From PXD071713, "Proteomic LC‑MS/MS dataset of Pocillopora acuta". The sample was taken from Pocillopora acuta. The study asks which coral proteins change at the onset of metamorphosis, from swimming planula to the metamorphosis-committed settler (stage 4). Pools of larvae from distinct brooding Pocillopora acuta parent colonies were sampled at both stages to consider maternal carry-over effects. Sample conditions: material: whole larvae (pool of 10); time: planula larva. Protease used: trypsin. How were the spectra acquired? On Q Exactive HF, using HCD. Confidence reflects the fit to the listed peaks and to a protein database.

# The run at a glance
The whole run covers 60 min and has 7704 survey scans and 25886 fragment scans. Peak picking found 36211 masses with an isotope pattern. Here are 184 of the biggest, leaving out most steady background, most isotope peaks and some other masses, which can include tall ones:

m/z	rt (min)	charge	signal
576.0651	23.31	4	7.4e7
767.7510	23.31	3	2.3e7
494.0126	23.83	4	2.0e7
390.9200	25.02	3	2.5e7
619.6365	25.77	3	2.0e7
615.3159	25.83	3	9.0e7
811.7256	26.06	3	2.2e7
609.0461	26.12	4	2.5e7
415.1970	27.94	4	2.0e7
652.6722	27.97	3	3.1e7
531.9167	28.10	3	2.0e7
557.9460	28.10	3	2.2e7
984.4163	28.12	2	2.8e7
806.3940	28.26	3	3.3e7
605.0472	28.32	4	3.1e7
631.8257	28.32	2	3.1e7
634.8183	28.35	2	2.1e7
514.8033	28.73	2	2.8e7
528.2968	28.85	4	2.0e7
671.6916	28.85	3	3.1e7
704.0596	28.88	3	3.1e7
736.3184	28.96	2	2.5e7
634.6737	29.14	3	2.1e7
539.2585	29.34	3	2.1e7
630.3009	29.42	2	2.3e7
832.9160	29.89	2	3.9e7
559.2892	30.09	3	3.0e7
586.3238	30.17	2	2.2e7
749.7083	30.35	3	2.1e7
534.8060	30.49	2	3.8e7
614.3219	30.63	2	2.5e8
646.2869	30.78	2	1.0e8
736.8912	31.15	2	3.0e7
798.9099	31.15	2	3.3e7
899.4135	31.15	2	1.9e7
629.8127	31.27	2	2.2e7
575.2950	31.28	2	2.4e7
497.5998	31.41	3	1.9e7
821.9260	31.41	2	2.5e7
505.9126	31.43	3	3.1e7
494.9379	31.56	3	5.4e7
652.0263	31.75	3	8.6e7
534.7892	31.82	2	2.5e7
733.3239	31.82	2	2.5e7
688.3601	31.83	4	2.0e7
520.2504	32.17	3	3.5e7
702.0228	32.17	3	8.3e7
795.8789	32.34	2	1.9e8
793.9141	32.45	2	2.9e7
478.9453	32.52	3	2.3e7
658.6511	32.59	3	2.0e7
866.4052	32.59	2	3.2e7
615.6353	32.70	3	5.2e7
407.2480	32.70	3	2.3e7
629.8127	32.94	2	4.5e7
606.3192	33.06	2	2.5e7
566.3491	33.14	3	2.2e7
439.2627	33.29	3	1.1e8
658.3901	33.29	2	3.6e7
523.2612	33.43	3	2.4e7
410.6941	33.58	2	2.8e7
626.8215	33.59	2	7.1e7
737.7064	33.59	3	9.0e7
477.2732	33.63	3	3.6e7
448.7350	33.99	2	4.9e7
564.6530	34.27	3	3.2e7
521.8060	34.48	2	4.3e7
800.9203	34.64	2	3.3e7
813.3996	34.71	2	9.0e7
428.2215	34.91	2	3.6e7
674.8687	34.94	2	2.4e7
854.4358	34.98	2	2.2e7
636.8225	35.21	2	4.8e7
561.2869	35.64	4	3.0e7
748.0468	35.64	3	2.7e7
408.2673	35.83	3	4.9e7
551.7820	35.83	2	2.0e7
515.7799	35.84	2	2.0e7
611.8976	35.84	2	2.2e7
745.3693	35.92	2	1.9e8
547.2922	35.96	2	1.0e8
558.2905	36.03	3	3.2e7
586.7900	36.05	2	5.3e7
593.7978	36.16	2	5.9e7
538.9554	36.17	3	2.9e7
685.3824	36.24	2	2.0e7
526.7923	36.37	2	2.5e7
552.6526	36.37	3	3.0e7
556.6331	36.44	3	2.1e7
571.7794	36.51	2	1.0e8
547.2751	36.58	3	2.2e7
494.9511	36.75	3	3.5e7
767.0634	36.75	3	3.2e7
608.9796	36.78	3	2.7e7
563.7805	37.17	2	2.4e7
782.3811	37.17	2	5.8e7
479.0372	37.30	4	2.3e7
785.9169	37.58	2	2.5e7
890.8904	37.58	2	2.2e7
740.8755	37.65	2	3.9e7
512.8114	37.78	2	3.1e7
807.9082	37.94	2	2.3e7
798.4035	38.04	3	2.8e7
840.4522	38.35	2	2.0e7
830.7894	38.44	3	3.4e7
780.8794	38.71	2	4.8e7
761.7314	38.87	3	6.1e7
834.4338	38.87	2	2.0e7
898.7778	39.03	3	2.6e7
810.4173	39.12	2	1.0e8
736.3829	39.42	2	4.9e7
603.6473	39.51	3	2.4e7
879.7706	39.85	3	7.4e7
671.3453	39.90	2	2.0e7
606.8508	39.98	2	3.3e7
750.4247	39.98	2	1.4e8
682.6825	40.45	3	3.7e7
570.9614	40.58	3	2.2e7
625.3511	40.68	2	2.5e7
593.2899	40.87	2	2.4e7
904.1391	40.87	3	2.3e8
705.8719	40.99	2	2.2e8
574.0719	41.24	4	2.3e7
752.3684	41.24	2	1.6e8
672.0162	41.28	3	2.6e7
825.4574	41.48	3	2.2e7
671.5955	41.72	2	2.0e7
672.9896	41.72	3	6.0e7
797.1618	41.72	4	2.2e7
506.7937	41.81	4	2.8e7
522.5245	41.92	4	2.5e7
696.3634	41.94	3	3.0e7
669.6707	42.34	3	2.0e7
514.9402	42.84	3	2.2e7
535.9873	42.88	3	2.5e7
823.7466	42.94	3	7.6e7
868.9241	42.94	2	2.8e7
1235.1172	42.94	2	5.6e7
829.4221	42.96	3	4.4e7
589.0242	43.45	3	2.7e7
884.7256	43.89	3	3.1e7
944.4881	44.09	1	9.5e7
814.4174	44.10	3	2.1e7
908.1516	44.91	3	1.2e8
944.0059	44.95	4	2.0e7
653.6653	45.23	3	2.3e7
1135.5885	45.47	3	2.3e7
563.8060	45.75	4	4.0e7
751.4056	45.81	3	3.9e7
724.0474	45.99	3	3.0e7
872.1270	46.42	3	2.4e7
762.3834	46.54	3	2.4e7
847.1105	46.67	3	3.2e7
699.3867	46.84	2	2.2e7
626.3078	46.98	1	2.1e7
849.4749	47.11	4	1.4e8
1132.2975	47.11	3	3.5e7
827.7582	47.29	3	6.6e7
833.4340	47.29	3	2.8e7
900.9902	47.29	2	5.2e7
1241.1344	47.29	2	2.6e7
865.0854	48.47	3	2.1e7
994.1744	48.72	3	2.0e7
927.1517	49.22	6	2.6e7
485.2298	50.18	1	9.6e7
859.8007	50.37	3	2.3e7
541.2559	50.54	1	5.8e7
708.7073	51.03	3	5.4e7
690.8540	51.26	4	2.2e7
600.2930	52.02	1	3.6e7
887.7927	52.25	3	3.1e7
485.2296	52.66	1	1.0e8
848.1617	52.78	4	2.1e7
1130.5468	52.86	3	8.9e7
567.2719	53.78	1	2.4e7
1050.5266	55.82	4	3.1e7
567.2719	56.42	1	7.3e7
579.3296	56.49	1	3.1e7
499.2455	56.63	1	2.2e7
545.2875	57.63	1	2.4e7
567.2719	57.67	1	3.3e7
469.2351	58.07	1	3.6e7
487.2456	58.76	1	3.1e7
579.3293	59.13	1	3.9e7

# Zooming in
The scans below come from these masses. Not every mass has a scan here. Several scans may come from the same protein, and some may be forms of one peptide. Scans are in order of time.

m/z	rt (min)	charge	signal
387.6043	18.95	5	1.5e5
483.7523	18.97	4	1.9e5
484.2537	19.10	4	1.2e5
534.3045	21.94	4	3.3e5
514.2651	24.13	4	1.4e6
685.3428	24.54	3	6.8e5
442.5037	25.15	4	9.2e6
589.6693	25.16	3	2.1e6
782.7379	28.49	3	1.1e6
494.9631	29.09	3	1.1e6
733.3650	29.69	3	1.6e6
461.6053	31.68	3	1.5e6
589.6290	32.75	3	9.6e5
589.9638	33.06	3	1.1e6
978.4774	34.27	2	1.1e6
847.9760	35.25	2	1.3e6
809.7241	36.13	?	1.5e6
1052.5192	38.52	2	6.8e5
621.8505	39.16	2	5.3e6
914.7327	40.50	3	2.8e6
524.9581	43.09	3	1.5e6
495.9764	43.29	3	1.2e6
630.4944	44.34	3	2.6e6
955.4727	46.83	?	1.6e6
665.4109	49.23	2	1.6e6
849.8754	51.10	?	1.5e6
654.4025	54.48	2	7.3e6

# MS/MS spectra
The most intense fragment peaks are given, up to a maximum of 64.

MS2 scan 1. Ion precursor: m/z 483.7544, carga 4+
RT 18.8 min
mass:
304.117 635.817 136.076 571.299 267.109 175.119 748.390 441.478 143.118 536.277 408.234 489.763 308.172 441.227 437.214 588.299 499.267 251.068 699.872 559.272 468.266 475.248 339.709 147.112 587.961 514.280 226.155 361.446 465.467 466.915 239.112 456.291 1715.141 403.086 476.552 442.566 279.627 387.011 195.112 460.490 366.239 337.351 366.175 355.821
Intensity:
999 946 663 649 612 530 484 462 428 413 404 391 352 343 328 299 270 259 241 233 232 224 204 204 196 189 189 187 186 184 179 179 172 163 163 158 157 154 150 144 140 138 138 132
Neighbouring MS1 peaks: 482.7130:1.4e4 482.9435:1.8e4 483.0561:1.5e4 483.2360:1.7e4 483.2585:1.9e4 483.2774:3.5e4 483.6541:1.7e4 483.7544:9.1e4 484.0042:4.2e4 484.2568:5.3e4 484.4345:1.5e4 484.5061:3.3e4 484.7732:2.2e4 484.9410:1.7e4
Peak assignments: Imm-Y 136.08, a2 143.12, y1 175.12, internal PK 226.16, internal HE-CO 239.11, internal HE 267.11, b3 308.17, y5++ 339.71, y6++ 408.23, b4 437.21, y13++++ 441.23, y13++++ isotope 441.48, y10+++ 466.92, y7++ 489.76, y11+++ 499.27, b9++ 559.27, y8++ 571.30, y13+++ 587.96, y13+++ isotope 588.30, y9++ 635.82, y10++ 699.87, y11++ 748.39
ID: GLHEPKEYYHAYIRR [99%]
Source protein: Protein DD3-3 (PMEA_00019916, A0AAU9XBW3, Pocillopora meandrina)

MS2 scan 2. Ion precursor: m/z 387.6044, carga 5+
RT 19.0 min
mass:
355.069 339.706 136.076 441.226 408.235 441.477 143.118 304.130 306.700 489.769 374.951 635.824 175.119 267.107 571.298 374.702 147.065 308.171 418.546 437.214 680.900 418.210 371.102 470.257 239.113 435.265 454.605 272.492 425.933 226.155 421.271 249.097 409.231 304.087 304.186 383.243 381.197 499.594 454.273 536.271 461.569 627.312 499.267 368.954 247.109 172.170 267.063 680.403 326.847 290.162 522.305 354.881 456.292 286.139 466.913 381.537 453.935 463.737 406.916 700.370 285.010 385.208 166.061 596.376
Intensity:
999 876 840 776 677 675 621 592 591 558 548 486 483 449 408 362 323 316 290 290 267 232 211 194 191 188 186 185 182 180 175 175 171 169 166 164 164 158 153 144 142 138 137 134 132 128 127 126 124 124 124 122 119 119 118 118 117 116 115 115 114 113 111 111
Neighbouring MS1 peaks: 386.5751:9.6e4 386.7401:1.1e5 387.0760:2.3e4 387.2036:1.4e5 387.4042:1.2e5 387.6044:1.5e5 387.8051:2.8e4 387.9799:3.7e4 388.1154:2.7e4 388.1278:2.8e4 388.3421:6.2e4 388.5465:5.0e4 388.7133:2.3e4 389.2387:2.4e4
Peak assignments: Imm-Y 136.08, a2 143.12, y1 175.12, y6+++ 272.49, b3-H2O 290.16, y4++ 304.19, b3 308.17, y7+++ 326.85, y5++ 339.71, y8+++ 381.20, y6++ 408.24, b4 437.21, y10+++ 466.91, y7++ 489.77, y11+++ 499.27, y8++ 571.30, y9-NH3++ 627.31, y9++ 635.82
ID: GLHEPKEYYHAYIRR via the M+2 peak [99%]
Source protein: Protein DD3-3 (PMEA_00019916, A0AAU9XBW3, Pocillopora meandrina)

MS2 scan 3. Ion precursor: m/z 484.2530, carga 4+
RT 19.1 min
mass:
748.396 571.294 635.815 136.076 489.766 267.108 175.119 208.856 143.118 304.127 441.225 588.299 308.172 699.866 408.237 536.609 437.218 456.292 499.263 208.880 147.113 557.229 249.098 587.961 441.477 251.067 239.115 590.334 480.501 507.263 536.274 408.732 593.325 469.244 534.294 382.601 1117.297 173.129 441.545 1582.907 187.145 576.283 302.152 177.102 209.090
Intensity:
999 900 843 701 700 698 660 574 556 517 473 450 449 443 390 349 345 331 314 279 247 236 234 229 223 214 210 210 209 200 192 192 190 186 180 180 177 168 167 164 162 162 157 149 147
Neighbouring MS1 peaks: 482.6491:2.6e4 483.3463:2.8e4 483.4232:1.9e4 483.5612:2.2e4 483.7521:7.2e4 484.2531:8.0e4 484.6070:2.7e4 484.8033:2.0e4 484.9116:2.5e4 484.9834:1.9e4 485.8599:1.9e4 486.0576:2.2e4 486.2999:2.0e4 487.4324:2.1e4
Peak assignments: Imm-Y 136.08, a2 143.12, y1 175.12, internal HE-CO 239.12, internal HE-H2O 249.10, internal HE 267.11, b3 308.17, y6++ 408.24, b4 437.22, y13++++ 441.23, y13++++ isotope 441.48, y7++ 489.77, y11+++ 499.26, y8++ 571.29, y13+++ 587.96, y13+++ isotope 588.30, y4-NH3 590.33, y9++ 635.82, y10++ 699.87, y11++ 748.40
ID: GLHEPKEYYHAYIRR via the M+2 peak [99%]
Source protein: Protein DD3-3 (PMEA_00019916, A0AAU9XBW3, Pocillopora meandrina)

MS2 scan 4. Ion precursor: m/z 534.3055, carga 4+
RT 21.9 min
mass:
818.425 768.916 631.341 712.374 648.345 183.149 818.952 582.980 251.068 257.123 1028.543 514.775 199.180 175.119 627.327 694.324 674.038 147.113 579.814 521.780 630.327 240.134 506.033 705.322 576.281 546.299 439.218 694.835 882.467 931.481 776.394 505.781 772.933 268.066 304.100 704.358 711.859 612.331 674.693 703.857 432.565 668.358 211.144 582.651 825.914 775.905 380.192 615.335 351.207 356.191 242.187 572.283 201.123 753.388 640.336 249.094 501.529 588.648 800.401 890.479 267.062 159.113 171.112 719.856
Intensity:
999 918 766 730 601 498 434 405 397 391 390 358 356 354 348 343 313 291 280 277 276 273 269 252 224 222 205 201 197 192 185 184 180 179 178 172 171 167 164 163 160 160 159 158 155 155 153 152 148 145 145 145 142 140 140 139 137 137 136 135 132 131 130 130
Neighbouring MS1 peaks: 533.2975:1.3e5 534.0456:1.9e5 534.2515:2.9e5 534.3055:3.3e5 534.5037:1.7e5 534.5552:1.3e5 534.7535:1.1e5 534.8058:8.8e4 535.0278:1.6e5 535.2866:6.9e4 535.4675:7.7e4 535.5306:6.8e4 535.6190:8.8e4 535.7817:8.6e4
Peak assignments: y1 175.12, b2 242.19, internal GAQ 257.12, y5++ 351.21, internal GAQV 356.19, y10+++ 432.57, y17++++ 505.78, y17++++ isotope 506.03, y9++ 579.81, y14+++ 588.65, y15+++ 612.33, y16+++ 631.34, y10++ 648.35, y17+++ 674.04, y11-NH3++ 703.86, y11-NH3++ isotope 704.36, y11++ 712.37, y12++ 768.92
ID: LKGAQVLQHQITDREQIR via the M+1 peak [99%]
Source protein: Cilia- and flagella-associated protein 45 (pdam_00001857, A0A3M6TNZ8, Pocillopora damicornis)

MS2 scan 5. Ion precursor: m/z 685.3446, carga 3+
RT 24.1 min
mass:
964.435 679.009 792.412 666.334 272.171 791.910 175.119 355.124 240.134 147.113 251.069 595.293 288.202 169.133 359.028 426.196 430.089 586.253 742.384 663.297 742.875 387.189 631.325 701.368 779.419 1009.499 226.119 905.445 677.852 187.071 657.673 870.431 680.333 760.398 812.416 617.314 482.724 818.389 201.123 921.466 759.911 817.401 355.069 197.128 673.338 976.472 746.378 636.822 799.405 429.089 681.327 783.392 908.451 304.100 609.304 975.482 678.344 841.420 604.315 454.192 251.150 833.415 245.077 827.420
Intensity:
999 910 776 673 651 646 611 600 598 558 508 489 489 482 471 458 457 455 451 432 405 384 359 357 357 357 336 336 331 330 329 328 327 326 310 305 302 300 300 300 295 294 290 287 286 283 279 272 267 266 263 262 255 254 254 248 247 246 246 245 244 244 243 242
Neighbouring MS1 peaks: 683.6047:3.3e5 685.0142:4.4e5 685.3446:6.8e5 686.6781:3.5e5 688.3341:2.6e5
Peak assignments: y1 147.11, b2 187.07, b4-H2O 355.12, b5-H2O 454.19, y11++ 604.32, y12++ 677.85, y13++ 742.38, y14-CH4SO++ 759.91, y14-NH3++ 783.39, y14++ 791.91, y14++ isotope 792.41, y8 921.47
ID: Q[Deamidated]GEGVVEFASKEDM[Oxidation]KAALK [70%]; or QGEGVVEFASKEDM[Oxidation]KAALK via the M+1 peak [15%]
The extra dalton could be deamidation or an isotope peak.
Source protein: RRM domain-containing protein (pdam_00007300, A0A3M6V1G2, Pocillopora damicornis)

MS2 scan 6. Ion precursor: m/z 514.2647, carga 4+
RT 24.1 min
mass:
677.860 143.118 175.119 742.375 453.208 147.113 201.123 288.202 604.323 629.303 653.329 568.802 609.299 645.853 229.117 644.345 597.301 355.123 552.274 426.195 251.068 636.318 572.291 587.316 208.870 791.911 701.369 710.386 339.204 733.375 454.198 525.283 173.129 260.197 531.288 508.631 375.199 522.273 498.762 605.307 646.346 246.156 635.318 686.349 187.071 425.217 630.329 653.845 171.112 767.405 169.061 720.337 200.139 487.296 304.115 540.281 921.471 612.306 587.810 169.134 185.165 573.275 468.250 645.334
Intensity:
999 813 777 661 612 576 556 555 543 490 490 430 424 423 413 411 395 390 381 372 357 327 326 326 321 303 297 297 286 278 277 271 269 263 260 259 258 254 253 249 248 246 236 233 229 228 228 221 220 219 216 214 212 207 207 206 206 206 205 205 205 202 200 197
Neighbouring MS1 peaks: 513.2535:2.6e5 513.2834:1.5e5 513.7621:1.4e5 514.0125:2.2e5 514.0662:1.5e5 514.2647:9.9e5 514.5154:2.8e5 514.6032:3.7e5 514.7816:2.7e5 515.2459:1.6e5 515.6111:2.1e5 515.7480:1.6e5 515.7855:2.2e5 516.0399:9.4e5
Peak assignments: y1 147.11, b2-NH3 169.06, y2 260.20, y6++ 339.20, b4-NH3 355.12, b5-H2O 453.21, b5-NH3 454.20, y9++ 525.28, b6-H2O 552.27, y10++ 568.80, y11++ 604.32, b18+++ 636.32, y12-CH4SO++ 645.85, y12++ 677.86, y13-H2O++ 733.38, y13++ 742.38, y14++ 791.91, y8 921.47
ID: QGEGVVEFASKEDM[Oxidation]KAALK via the M+1 peak [99%]
Source protein: RRM domain-containing protein (pdam_00007300, A0A3M6V1G2, Pocillopora damicornis)

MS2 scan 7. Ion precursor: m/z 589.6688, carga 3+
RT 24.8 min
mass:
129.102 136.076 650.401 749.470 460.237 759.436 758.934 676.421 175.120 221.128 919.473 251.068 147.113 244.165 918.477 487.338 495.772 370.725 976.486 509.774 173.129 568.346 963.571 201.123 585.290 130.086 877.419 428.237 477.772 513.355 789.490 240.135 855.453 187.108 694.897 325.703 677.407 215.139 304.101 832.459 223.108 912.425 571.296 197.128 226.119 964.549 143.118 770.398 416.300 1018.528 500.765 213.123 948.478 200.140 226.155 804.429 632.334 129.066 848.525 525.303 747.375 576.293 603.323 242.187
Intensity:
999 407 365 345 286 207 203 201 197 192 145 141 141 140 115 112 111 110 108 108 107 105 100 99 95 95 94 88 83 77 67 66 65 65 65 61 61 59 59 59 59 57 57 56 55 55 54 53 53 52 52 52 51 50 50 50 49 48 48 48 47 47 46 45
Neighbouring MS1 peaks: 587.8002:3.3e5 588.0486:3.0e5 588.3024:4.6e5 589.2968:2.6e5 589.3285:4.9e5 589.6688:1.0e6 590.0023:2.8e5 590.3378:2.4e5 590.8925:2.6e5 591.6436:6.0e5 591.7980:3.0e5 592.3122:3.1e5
Peak assignments: Imm-Y 136.08, y1 175.12, a2 221.13, y4 513.36, y5 676.42, y11++ 694.90, y12++ 758.93, y12++ isotope 759.44, y6 789.49, y13++ 832.46, b7 877.42, b8 976.49
ID: TFQDRTQVIYLKPR via the M+2 peak [99%]
Source protein: Protein DD3-3 (PMEA_00019916, A0AAU9XBW3, Pocillopora meandrina)

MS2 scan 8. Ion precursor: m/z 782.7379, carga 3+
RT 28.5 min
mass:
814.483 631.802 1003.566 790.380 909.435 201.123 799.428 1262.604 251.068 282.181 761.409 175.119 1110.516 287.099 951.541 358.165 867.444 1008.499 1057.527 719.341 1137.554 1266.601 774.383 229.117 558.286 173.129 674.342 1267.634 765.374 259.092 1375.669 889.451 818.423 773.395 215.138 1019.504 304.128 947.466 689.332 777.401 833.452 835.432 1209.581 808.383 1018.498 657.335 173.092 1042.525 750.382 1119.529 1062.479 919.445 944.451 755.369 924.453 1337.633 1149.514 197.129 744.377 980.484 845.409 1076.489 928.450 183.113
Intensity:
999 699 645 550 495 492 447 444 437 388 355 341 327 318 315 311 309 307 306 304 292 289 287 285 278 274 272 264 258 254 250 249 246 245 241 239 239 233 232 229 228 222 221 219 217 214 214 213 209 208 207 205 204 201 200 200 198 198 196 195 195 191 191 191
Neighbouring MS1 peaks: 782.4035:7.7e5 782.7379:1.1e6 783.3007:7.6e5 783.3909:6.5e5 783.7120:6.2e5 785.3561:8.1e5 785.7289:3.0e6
Peak assignments: y1 175.12, b3 287.10, b12-NH3++ 689.33, y8 814.48, y15++ 867.44, b17++ 944.45, y9 951.54, b11 1266.60
ID: DGNVLLHEM[Oxidation]QIQHPTASLVAR via the M+1 peak [65%]
Source protein: Chaperonin (PMEA_00002672, A0AAU9WE93, Pocillopora meandrina), if the peptide is right

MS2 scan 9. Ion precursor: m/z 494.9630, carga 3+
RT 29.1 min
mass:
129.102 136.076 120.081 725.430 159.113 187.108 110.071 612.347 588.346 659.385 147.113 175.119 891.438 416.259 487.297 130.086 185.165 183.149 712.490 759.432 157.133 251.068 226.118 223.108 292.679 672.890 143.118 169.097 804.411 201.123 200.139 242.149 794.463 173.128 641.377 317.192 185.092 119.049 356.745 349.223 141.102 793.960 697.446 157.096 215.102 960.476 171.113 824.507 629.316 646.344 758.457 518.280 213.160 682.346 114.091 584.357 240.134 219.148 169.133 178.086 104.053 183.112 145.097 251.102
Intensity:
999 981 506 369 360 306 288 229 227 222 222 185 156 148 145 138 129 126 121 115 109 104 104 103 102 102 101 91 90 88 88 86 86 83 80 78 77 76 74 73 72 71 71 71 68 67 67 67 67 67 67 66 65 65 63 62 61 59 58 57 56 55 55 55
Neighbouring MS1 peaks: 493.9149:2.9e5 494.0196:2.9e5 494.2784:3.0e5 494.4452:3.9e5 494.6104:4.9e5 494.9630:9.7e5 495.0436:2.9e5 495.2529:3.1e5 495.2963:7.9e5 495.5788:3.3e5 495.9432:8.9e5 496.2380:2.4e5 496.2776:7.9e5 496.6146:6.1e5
Peak assignments: y1 175.12, y3 317.19, y4 416.26, y5 487.30, y6 588.35, b6 612.35, y7-H2O 641.38, y7 659.39, b7 725.43, y8 758.46, b8 824.51
ID: SGRTPILVATAVAAR [99%]
Source protein: RNA helicase (pdam_00003468, A0A3M6V4L8, Pocillopora damicornis)

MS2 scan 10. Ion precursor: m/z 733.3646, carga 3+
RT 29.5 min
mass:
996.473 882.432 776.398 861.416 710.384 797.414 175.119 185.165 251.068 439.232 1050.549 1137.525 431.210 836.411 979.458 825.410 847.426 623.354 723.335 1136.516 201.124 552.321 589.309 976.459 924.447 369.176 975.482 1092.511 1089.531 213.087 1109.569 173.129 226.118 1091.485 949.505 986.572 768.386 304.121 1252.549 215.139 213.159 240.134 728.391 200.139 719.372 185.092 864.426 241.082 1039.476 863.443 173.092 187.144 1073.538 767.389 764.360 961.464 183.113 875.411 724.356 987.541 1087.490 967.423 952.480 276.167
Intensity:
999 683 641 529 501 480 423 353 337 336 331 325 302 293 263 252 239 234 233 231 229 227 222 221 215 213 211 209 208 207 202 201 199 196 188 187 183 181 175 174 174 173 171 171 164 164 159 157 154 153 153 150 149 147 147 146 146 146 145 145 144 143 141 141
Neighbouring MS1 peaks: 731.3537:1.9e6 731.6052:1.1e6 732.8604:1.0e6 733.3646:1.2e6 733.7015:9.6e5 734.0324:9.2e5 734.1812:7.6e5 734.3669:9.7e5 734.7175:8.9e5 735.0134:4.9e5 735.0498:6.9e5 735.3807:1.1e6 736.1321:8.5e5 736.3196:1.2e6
Peak assignments: y1 175.12, b2-NH3 226.12, y2 276.17, y3 439.23, y4 552.32, y5 623.35, y6 710.38, y7 825.41, b8 847.43, y8-H2O 864.43, y8 882.43, b9 975.48, y9-NH3 979.46, y9 996.47, b10 1089.53, y10 1109.57
ID: NKGLFTADQNLNGDSAIYTR [98%]
Source protein: Protein DD3-3 (PMEA_00019916, A0AAU9XBW3, Pocillopora meandrina)

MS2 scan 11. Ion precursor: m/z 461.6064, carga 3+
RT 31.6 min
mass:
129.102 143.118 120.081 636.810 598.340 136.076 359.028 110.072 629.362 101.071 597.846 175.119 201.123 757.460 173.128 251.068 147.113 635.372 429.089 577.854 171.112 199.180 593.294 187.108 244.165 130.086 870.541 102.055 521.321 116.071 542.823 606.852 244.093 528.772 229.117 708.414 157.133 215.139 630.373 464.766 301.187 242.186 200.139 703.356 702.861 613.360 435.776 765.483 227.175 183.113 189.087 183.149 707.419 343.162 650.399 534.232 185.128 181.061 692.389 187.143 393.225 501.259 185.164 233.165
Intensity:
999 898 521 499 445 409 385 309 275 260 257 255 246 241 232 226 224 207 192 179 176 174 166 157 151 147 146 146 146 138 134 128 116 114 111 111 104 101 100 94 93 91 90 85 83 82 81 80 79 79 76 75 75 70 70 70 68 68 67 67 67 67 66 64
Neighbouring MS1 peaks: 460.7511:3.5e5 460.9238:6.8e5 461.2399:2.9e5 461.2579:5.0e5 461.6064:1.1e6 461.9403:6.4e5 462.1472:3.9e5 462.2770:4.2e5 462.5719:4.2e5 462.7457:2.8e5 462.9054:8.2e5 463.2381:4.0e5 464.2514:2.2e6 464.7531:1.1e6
Peak assignments: Imm-Q 101.07, y1-H2O 129.10, y1-NH3 130.09, a2 143.12, y1 147.11, b2 171.11, y2 244.17, y3 301.19, internal QDV 343.16, y8++ 435.78, y10++ 542.82, y11-H2O++ 597.85, y11-NH3++ 598.34, y11++ 606.85, y6 629.36, y7 757.46, y8 870.54
ID: GLQDVLKTNLGPK [99%]
Source protein: Chaperonin (PMEA_00002672, A0AAU9WE93, Pocillopora meandrina)

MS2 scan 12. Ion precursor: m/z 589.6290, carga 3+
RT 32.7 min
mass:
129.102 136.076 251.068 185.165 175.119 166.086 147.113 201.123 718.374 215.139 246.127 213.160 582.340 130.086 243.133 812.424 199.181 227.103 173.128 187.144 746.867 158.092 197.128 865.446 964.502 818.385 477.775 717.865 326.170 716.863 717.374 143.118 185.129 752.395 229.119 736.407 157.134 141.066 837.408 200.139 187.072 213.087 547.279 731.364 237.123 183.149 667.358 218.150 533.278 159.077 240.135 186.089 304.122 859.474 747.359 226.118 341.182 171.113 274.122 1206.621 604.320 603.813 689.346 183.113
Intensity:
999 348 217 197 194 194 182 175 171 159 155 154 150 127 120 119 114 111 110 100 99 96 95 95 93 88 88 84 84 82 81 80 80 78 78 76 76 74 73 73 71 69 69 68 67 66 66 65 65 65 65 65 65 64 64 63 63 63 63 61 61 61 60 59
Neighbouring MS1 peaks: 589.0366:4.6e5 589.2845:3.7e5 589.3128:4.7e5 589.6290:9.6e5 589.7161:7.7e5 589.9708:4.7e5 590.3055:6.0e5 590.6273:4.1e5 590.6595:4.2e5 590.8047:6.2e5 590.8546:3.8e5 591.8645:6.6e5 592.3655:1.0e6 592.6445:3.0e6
Peak assignments: a2 158.09, y1 175.12, b2 186.09, y8-H2O++ 477.78, y12++ 717.87, y6 731.36, y7 859.47
ID: NAFFEEGIKLDQEAR [85%]
Source protein: Cilia- and flagella-associated protein 45 (pdam_00001857, A0A3M6TNZ8, Pocillopora damicornis)

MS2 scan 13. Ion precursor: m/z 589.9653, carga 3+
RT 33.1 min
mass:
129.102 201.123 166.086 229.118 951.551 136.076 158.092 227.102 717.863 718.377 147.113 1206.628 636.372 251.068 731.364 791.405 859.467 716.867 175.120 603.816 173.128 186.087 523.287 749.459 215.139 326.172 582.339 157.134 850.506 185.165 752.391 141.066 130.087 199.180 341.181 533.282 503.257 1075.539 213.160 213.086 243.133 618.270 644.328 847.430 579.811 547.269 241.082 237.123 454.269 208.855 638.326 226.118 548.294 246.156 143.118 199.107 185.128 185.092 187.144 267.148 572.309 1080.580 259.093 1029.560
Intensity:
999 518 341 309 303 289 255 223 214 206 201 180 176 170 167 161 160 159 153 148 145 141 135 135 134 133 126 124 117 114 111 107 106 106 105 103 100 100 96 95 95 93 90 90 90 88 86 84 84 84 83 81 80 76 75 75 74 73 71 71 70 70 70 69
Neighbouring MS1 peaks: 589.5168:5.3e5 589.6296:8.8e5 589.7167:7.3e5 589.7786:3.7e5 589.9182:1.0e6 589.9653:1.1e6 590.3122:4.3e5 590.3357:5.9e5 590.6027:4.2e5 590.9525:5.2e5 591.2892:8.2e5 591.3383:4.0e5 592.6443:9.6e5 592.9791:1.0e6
Peak assignments: a2 158.09, y1 175.12, b2 186.09, y2 246.16, y4 503.26, y10++ 579.81, y11++ 644.33, y12++ 717.86, y6 731.36, y13++ 791.41, y7 859.47, y9 1029.56
ID: NAFFEEGIKLDQEAR via the M+1 peak [99%]
Source protein: Cilia- and flagella-associated protein 45 (pdam_00001857, A0A3M6TNZ8, Pocillopora damicornis)

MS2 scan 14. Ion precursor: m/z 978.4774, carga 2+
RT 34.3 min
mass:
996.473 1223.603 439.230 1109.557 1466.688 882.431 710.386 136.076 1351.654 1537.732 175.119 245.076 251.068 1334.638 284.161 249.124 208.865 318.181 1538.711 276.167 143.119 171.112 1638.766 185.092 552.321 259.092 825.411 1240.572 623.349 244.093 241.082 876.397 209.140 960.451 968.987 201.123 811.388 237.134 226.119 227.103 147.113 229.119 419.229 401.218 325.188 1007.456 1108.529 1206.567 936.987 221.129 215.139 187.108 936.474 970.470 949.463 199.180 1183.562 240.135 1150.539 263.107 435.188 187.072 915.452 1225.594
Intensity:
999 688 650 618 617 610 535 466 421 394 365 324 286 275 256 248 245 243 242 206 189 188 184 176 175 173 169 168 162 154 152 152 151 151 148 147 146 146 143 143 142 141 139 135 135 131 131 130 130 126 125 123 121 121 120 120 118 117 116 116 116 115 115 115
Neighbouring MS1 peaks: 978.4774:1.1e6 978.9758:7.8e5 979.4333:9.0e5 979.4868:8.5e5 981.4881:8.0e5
Compared with scan 10, the neutral mass is about 242.13 Da lighter. Recurring here: that scan's y2, y3, y5, y6, y7, y8, y9 and y10.
Peak assignments: Imm-Y 136.08, a2 143.12, b2 171.11, y1 175.12, internal AD 187.07, internal FT-CO 221.13, internal DQ 244.09, internal FT 249.12, y2 276.17, b3 318.18, b4-H2O 401.22, b4 419.23, internal FTAD 435.19, y3 439.23, y5 623.35, y6 710.39, y7 825.41, y8 882.43, y9 996.47, y10 1109.56, y11-NH3 1206.57, y11 1223.60, y12-NH3 1334.64, y12 1351.65, y13 1466.69, y14 1537.73, y15 1638.77
ID: GLFTADQNLNGDSAIYTR [99%]
Source protein: Protein DD3-3 (PMEA_00019916, A0AAU9XBW3, Pocillopora meandrina)

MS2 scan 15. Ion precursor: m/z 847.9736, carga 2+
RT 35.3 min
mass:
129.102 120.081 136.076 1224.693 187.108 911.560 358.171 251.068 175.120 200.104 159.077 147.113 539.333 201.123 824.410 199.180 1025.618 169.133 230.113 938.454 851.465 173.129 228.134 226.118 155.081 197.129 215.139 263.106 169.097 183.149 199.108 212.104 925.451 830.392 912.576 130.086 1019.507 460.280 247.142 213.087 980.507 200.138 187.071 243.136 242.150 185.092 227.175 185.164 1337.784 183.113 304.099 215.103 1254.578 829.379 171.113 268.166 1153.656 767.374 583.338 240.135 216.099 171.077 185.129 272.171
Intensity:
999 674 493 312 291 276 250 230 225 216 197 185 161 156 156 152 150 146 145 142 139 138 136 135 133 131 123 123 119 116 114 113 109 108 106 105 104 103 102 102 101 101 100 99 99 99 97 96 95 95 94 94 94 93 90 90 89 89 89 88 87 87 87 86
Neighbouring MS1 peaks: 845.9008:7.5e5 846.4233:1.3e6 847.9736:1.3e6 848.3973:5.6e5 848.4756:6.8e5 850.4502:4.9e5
Peak assignments: y1-H2O 129.10, y1-NH3 130.09, y1 147.11, b2 159.08, b3-H2O 212.10, b3 230.11, b4 358.17, y4 460.28, b8-NH3 767.37, y8 911.56, y10 1153.66, y11 1224.69, y12 1337.78
ID: SAAQIAQNPQLLAELK [99%]
Source protein: ZZ-type domain-containing protein (pdam_00011903, A0A3M6V059, Pocillopora damicornis)

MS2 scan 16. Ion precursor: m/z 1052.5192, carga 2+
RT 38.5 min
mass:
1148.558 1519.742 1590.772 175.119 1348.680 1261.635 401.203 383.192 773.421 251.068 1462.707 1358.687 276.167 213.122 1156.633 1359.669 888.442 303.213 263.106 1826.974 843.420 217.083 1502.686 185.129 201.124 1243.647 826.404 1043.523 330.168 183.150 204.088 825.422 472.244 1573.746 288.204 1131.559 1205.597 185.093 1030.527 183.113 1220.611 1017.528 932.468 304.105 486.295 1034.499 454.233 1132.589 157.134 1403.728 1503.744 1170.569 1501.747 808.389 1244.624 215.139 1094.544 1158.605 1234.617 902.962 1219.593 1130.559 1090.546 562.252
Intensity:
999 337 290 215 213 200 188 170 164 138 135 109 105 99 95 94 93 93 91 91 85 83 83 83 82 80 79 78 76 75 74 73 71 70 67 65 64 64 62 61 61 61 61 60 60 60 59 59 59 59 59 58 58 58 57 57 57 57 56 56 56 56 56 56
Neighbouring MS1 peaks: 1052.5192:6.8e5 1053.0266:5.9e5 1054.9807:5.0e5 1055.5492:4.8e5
Peak assignments: a2 157.13, y1 175.12, internal LS-H2O 183.11, b2 185.13, internal LS 201.12, internal SE 217.08, y2 288.20, internal LSE 330.17, b4-H2O 383.19, b4 401.20, y6 773.42, b9-H2O 825.42, b9-NH3 826.40, b9 843.42, y7 888.44, prec-H2O++ 1043.52, y9-H2O 1130.56, y9-H2O isotope 1131.56, y9 1148.56, y10-H2O 1243.65, y10-NH3 1244.62, y10 1261.64, y11 1348.68, y12 1462.71, y13-H2O 1501.75, y13 1519.74, y14-NH3 1573.75, y14 1590.77
ID: ALSEIAGNSLPYDNLEEIR [90%]
Source protein: NADH-ubiquinone oxidoreductase 75 kDa subunit, mitochondrial (pdam_00005805, A0A3M6UVB5, Pocillopora damicornis)

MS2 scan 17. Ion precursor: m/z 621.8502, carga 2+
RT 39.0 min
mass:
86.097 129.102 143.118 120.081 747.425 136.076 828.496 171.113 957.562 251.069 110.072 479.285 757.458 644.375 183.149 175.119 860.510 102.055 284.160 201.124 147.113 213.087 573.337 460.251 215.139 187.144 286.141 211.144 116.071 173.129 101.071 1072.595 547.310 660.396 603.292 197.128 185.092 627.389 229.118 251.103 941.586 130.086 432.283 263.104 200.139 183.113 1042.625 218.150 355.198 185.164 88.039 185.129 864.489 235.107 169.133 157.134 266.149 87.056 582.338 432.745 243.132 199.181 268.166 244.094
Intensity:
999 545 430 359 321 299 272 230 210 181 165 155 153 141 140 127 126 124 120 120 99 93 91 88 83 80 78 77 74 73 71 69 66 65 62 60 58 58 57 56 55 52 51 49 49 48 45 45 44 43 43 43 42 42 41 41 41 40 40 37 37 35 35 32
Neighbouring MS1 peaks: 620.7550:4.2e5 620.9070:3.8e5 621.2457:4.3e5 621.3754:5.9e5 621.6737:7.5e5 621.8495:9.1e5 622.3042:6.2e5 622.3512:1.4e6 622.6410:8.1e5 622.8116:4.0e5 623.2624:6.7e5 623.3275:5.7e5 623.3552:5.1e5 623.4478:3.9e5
Peak assignments: Imm-L/I 86.10, Imm-D 88.04, y1-H2O 129.10, y1-NH3 130.09, a2 143.12, y1 147.11, internal LA-CO 157.13, b2 171.11, internal PL-CO 183.15, internal DP-CO 185.09, internal LA 185.13, internal TL-CO 187.14, internal TL-H2O 197.13, y2-H2O 200.14, y2-NH3 201.12, internal PL 211.14, internal DP 213.09, internal TL 215.14, y2 218.15, internal ID 229.12, b3 286.14, y4 432.28, y9++ 479.29, y5 547.31, y6 660.40, y7 747.43, y8 860.51, y9 957.56, y10 1072.60
ID: GIDPLSLDTLAK [99%]
Source protein: Chaperonin (PMEA_00002672, A0AAU9WE93, Pocillopora meandrina)

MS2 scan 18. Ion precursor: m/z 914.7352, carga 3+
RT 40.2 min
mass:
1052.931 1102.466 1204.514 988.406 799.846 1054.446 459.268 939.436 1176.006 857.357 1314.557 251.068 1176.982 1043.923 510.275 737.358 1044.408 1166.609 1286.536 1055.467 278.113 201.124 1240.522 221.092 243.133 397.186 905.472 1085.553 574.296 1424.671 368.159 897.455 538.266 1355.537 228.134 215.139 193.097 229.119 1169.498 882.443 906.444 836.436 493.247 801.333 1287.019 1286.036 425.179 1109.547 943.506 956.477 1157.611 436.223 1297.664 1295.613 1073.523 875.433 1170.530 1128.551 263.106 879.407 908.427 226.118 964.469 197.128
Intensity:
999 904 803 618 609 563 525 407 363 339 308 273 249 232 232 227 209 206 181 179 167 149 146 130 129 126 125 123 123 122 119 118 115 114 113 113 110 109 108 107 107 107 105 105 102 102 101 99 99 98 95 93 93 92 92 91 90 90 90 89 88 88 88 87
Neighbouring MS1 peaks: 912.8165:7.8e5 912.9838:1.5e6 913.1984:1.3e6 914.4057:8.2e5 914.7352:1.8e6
Peak assignments: internal GY-CO 193.10, internal VE-CO 201.12, internal GY 221.09, internal LN 228.13, internal VE 229.12, internal GYG 278.11, internal YGF 368.16, internal GYGF 425.18, y4 459.27, a5 510.28, b5 538.27, y5 574.30, y6 737.36, y14++ 799.85, y7 836.44, y15++ 857.36, y8 939.44, y17++ 988.41, y18-H2O++ 1043.92, y18-NH3++ 1044.41, y18++ 1052.93, y9 1054.45, y19++ 1102.47, y10 1169.50, y20++ 1176.01, y21++ 1204.51, y11 1240.52, y22++ 1286.04, y22++ isotope 1286.54, y23++ 1314.56, y12 1355.54
ID: LGYGFVEFDDSRDADDCVYDLNGR via the M+1 peak [90%]
Source protein: RRM domain-containing protein (pdam_00007300, A0A3M6V1G2, Pocillopora damicornis)

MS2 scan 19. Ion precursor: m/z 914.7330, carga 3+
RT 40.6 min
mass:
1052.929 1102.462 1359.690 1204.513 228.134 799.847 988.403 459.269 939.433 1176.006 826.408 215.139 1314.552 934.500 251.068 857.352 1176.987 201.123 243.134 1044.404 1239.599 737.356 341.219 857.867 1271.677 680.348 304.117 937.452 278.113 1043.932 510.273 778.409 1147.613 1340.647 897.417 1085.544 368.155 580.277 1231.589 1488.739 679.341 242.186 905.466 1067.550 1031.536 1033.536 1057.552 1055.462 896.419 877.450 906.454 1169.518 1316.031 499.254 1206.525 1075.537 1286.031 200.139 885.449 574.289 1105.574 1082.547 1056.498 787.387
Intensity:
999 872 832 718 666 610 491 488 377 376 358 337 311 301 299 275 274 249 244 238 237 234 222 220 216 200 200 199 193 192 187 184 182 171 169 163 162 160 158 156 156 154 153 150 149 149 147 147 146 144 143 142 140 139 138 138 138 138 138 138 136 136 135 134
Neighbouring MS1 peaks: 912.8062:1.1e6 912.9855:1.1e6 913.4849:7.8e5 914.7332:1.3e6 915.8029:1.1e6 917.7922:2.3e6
Peak assignments: internal GYG 278.11, y4 459.27, y5 574.29, y6 737.36, y14++ 799.85, y15++ 857.35, y8 939.43, y17++ 988.40, y18-H2O++ 1043.93, y18-NH3++ 1044.40, y18++ 1052.93, y19++ 1102.46, y20++ 1176.01, y21++ 1204.51, y22++ 1286.03, y23++ 1314.55
ID: LGYGFVEFDDSRDADDCVYDLNGR via the M+1 peak [90%]
Source protein: RRM domain-containing protein (pdam_00007300, A0A3M6V1G2, Pocillopora damicornis)

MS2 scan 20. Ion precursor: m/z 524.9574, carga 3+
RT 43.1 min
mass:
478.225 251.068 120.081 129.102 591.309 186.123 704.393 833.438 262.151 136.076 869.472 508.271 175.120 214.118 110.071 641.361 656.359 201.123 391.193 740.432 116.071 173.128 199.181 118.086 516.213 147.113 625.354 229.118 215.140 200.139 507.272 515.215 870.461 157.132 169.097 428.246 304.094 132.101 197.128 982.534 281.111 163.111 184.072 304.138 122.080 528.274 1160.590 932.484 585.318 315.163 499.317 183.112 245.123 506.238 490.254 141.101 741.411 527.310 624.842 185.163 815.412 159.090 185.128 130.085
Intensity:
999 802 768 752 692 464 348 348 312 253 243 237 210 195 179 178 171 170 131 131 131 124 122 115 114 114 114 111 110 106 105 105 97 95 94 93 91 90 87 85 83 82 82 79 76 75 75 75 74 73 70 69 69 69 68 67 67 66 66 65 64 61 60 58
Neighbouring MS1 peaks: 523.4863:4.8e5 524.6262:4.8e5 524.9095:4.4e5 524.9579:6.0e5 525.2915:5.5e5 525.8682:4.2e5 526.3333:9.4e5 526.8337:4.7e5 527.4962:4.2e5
Peak assignments: internal LS-CO 173.13, y1 175.12, internal LS-H2O 183.11, a2 186.12, internal AK 200.14, internal LS 201.12, b2 214.12, internal DL 229.12, y2-NH3 245.12, y2 262.15, internal AKD 315.16, y3 391.19, y4 478.23, b5 528.27, y5 591.31, b6 641.36, b12++ 656.36, y6 704.39, b7 740.43, y7 833.44, b8 869.47
ID: NVAKDLVELLSESR [99%]
Source protein: RNA helicase (pdam_00003468, A0A3M6V4L8, Pocillopora damicornis)

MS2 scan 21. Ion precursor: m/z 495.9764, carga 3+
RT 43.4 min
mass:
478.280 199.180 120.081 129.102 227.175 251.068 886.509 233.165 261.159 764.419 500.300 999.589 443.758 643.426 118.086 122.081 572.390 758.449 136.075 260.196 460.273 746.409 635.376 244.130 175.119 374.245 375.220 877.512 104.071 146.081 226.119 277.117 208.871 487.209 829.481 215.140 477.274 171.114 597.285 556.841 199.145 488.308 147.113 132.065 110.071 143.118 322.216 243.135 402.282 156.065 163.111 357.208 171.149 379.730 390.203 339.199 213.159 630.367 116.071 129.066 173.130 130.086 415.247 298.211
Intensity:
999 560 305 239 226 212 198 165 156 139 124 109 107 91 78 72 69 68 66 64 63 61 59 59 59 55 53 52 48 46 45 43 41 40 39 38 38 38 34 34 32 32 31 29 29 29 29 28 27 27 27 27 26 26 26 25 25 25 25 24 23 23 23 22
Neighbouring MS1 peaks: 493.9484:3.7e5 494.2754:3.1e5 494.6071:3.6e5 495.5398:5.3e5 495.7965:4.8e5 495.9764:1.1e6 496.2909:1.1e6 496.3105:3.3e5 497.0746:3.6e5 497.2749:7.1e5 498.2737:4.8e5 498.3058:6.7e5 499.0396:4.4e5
Peak assignments: Imm-F 120.08, y1 175.12, a2 199.18, b2 227.18, y6++ 322.22, b3 374.25, y7++ 379.73, y3 402.28, y8++ 415.25, y9++ 443.76, y10++ 500.30, y11++ 556.84, y5 572.39, y6 643.43, y7 758.45, y8 829.48, y9 886.51, y10 999.59
ID: LLFLLGADAGLVKR [99%]
Source protein: NADH-ubiquinone oxidoreductase 75 kDa subunit, mitochondrial (pdam_00005805, A0A3M6UVB5, Pocillopora damicornis)

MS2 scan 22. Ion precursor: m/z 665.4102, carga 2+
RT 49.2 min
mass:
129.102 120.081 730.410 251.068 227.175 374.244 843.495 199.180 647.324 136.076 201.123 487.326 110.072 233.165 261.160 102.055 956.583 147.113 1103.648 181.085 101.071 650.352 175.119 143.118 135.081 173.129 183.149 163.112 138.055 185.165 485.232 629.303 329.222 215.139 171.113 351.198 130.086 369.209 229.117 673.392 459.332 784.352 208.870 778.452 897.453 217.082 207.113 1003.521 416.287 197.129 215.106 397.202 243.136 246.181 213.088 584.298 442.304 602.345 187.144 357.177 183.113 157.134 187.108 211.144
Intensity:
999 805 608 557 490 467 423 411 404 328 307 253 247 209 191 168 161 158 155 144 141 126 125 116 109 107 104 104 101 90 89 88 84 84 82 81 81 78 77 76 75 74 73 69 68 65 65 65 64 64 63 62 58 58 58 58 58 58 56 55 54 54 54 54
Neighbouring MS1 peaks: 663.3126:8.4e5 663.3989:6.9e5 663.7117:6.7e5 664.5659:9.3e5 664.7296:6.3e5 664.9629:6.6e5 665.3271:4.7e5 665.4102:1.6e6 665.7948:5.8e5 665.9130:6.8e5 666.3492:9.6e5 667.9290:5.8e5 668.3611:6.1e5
Against scan 21, this peptide measures about 156.10 Da lighter. Shared peaks include scan 21's b2 and b3. Shifted by that mass: that scan's y3 to 246.18 (y2 here), y5 to 416.29 (y4 here), y7 to 602.35 (y6 here), y8 to 673.39 (y7 here), y9 to 730.41 (y8 here).
Peak assignments: Imm-F 120.08, y1-H2O 129.10, y1-NH3 130.09, y1 147.11, a2 199.18, b2 227.18, y2 246.18, internal LGAD 357.18, b3 374.24, y4 416.29, a4 459.33, b4 487.33, y6 602.35, y7 673.39, y8 730.41, b8 843.50, y10 956.58, y11 1103.65
ID: LLFLLGADAGLVK [99%]
Source protein: NADH-ubiquinone oxidoreductase 75 kDa subunit, mitochondrial (pdam_00005805, A0A3M6UVB5, Pocillopora damicornis)

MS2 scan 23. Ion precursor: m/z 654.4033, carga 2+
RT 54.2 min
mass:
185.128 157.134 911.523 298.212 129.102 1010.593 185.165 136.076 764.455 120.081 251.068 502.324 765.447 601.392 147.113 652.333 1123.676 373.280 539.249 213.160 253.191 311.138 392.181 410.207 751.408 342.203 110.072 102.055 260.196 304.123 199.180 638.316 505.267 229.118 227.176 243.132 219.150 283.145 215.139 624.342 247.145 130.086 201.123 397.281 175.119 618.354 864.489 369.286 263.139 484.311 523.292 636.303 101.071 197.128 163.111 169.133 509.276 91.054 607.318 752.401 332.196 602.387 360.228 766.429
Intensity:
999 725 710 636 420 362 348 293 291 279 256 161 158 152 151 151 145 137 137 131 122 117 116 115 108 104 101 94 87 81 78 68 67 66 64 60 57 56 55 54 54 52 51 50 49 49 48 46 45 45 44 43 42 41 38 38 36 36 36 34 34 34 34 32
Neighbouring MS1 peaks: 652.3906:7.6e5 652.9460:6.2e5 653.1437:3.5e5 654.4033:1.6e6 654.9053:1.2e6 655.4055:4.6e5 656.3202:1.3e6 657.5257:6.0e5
Peak assignments: Imm-E 102.06, Imm-F 120.08, y1-H2O 129.10, y1-NH3 130.09, Imm-Y 136.08, y1 147.11, a2 157.13, b2 185.13, internal LV-CO 185.17, internal LL-CO 199.18, internal VE-CO 201.12, internal LV 213.16, internal EL-CO 215.14, internal VF-CO 219.15, internal LL 227.18, internal VE 229.12, internal EL 243.13, internal VF 247.15, y2 260.20, internal YV 263.14, internal FY-CO 283.15, b3 298.21, internal FY 311.14, internal VEL 342.20, internal LVF 360.23, a4 369.29, y3 373.28, internal YVE 392.18, b4 397.28, internal VFY 410.21, y4-H2O 484.31, y4 502.32, internal YVEL 505.27, internal VFYV 509.28, internal LVFY 523.29, internal FYVE 539.25, y5 601.39, y6 764.46, y7 911.52, y8 1010.59, y9 1123.68
ID: ALLVFYVELLK [99%]
Source protein: peptidylprolyl isomerase (PMEA_00033941, A0AAU9XYN6, Pocillopora meandrina)

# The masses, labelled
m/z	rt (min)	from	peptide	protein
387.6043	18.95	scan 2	GLHEPKEYYHAYIRR via the M+2 peak	Protein DD3-3 (A0AAU9XBW3)
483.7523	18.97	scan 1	GLHEPKEYYHAYIRR	Protein DD3-3 (A0AAU9XBW3)
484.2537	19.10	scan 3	GLHEPKEYYHAYIRR via the M+2 peak	Protein DD3-3 (A0AAU9XBW3)
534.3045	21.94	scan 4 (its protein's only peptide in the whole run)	LKGAQVLQHQITDREQIR via the M+1 peak	Cilia- and flagella-associated protein 45 (A0A3M6TNZ8) (rests on one peptide)
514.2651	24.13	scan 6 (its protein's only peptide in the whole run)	QGEGVVEFASKEDM[Oxidation]KAALK via the M+1 peak	RRM domain-containing protein (A0A3M6V1G2) (rests on one peptide)
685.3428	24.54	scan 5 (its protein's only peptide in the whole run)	Q[Deamidated]GEGVVEFASKEDM[Oxidation]KAALK (uncertain)	RRM domain-containing protein (A0A3M6V1G2) (rests on one peptide)
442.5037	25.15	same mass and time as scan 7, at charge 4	TFQDRTQVIYLKPR via the M+2 peak	Protein DD3-3 (A0AAU9XBW3)
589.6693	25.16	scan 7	TFQDRTQVIYLKPR via the M+2 peak	Protein DD3-3 (A0AAU9XBW3)
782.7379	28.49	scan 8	DGNVLLHEM[Oxidation]QIQHPTASLVAR via the M+1 peak (uncertain)	Chaperonin (A0AAU9WE93), if the peptide is right
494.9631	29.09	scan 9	SGRTPILVATAVAAR	RNA helicase (A0A3M6V4L8)
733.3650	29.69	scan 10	NKGLFTADQNLNGDSAIYTR	Protein DD3-3 (A0AAU9XBW3)
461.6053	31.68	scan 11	GLQDVLKTNLGPK	Chaperonin (A0AAU9WE93)
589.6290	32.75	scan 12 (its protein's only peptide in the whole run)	NAFFEEGIKLDQEAR	Cilia- and flagella-associated protein 45 (A0A3M6TNZ8) (rests on one peptide)
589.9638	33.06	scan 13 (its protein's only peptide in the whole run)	NAFFEEGIKLDQEAR via the M+1 peak	Cilia- and flagella-associated protein 45 (A0A3M6TNZ8) (rests on one peptide)
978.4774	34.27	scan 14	GLFTADQNLNGDSAIYTR	Protein DD3-3 (A0AAU9XBW3)
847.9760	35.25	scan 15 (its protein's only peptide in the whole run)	SAAQIAQNPQLLAELK	ZZ-type domain-containing protein (A0A3M6V059) (rests on one peptide)
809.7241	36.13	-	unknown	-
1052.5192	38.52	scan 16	ALSEIAGNSLPYDNLEEIR	NADH-ubiquinone oxidoreductase 75 kDa subunit, mitochondrial (A0A3M6UVB5)
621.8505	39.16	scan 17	GIDPLSLDTLAK	Chaperonin (A0AAU9WE93)
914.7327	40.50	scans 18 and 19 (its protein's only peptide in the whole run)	LGYGFVEFDDSRDADDCVYDLNGR via the M+1 peak	RRM domain-containing protein (A0A3M6V1G2) (rests on one peptide)
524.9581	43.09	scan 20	NVAKDLVELLSESR	RNA helicase (A0A3M6V4L8)
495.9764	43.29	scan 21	LLFLLGADAGLVKR	NADH-ubiquinone oxidoreductase 75 kDa subunit, mitochondrial (A0A3M6UVB5)
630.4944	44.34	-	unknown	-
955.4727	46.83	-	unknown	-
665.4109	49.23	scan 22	LLFLLGADAGLVK	NADH-ubiquinone oxidoreductase 75 kDa subunit, mitochondrial (A0A3M6UVB5)
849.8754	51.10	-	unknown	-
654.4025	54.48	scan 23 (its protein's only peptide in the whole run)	ALLVFYVELLK	peptidylprolyl isomerase (A0AAU9XYN6) (rests on one peptide)

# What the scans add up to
- Scans 1, 2, 3, 7, 10 and 14: 4 peptides of Protein DD3-3 (PMEA_00019916, A0AAU9XBW3, Pocillopora meandrina). These scans cover residues 802-816, 819-838 and 1079-1092 of its 1260 residues.
- Scans 4, 12 and 13: 2 peptides of Cilia- and flagella-associated protein 45 (pdam_00001857, A0A3M6TNZ8, Pocillopora damicornis). These scans cover residues 258-275 and 497-511 of its 556 residues.
- Scans 5, 6, 18 and 19: 2 peptides of RRM domain-containing protein (pdam_00007300, A0A3M6V1G2, Pocillopora damicornis). These scans cover residues 39-62 and 211-229 of its 378 residues.
- Scans 9 and 20: 2 peptides of RNA helicase (pdam_00003468, A0A3M6V4L8, Pocillopora damicornis). These scans cover residues 497-511 and 559-572 of its 651 residues.
- Scans 11 and 17: 2 peptides of Chaperonin (PMEA_00002672, A0AAU9WE93, Pocillopora meandrina). These scans cover residues 29-41 and 296-307 of its 531 residues. Scan 8 may belong here too.
- Scans 16, 21 and 22: 3 peptides of NADH-ubiquinone oxidoreductase 75 kDa subunit, mitochondrial (pdam_00005805, A0A3M6UVB5, Pocillopora damicornis). These scans cover residues 526-539 and 607-625 of its 700 residues.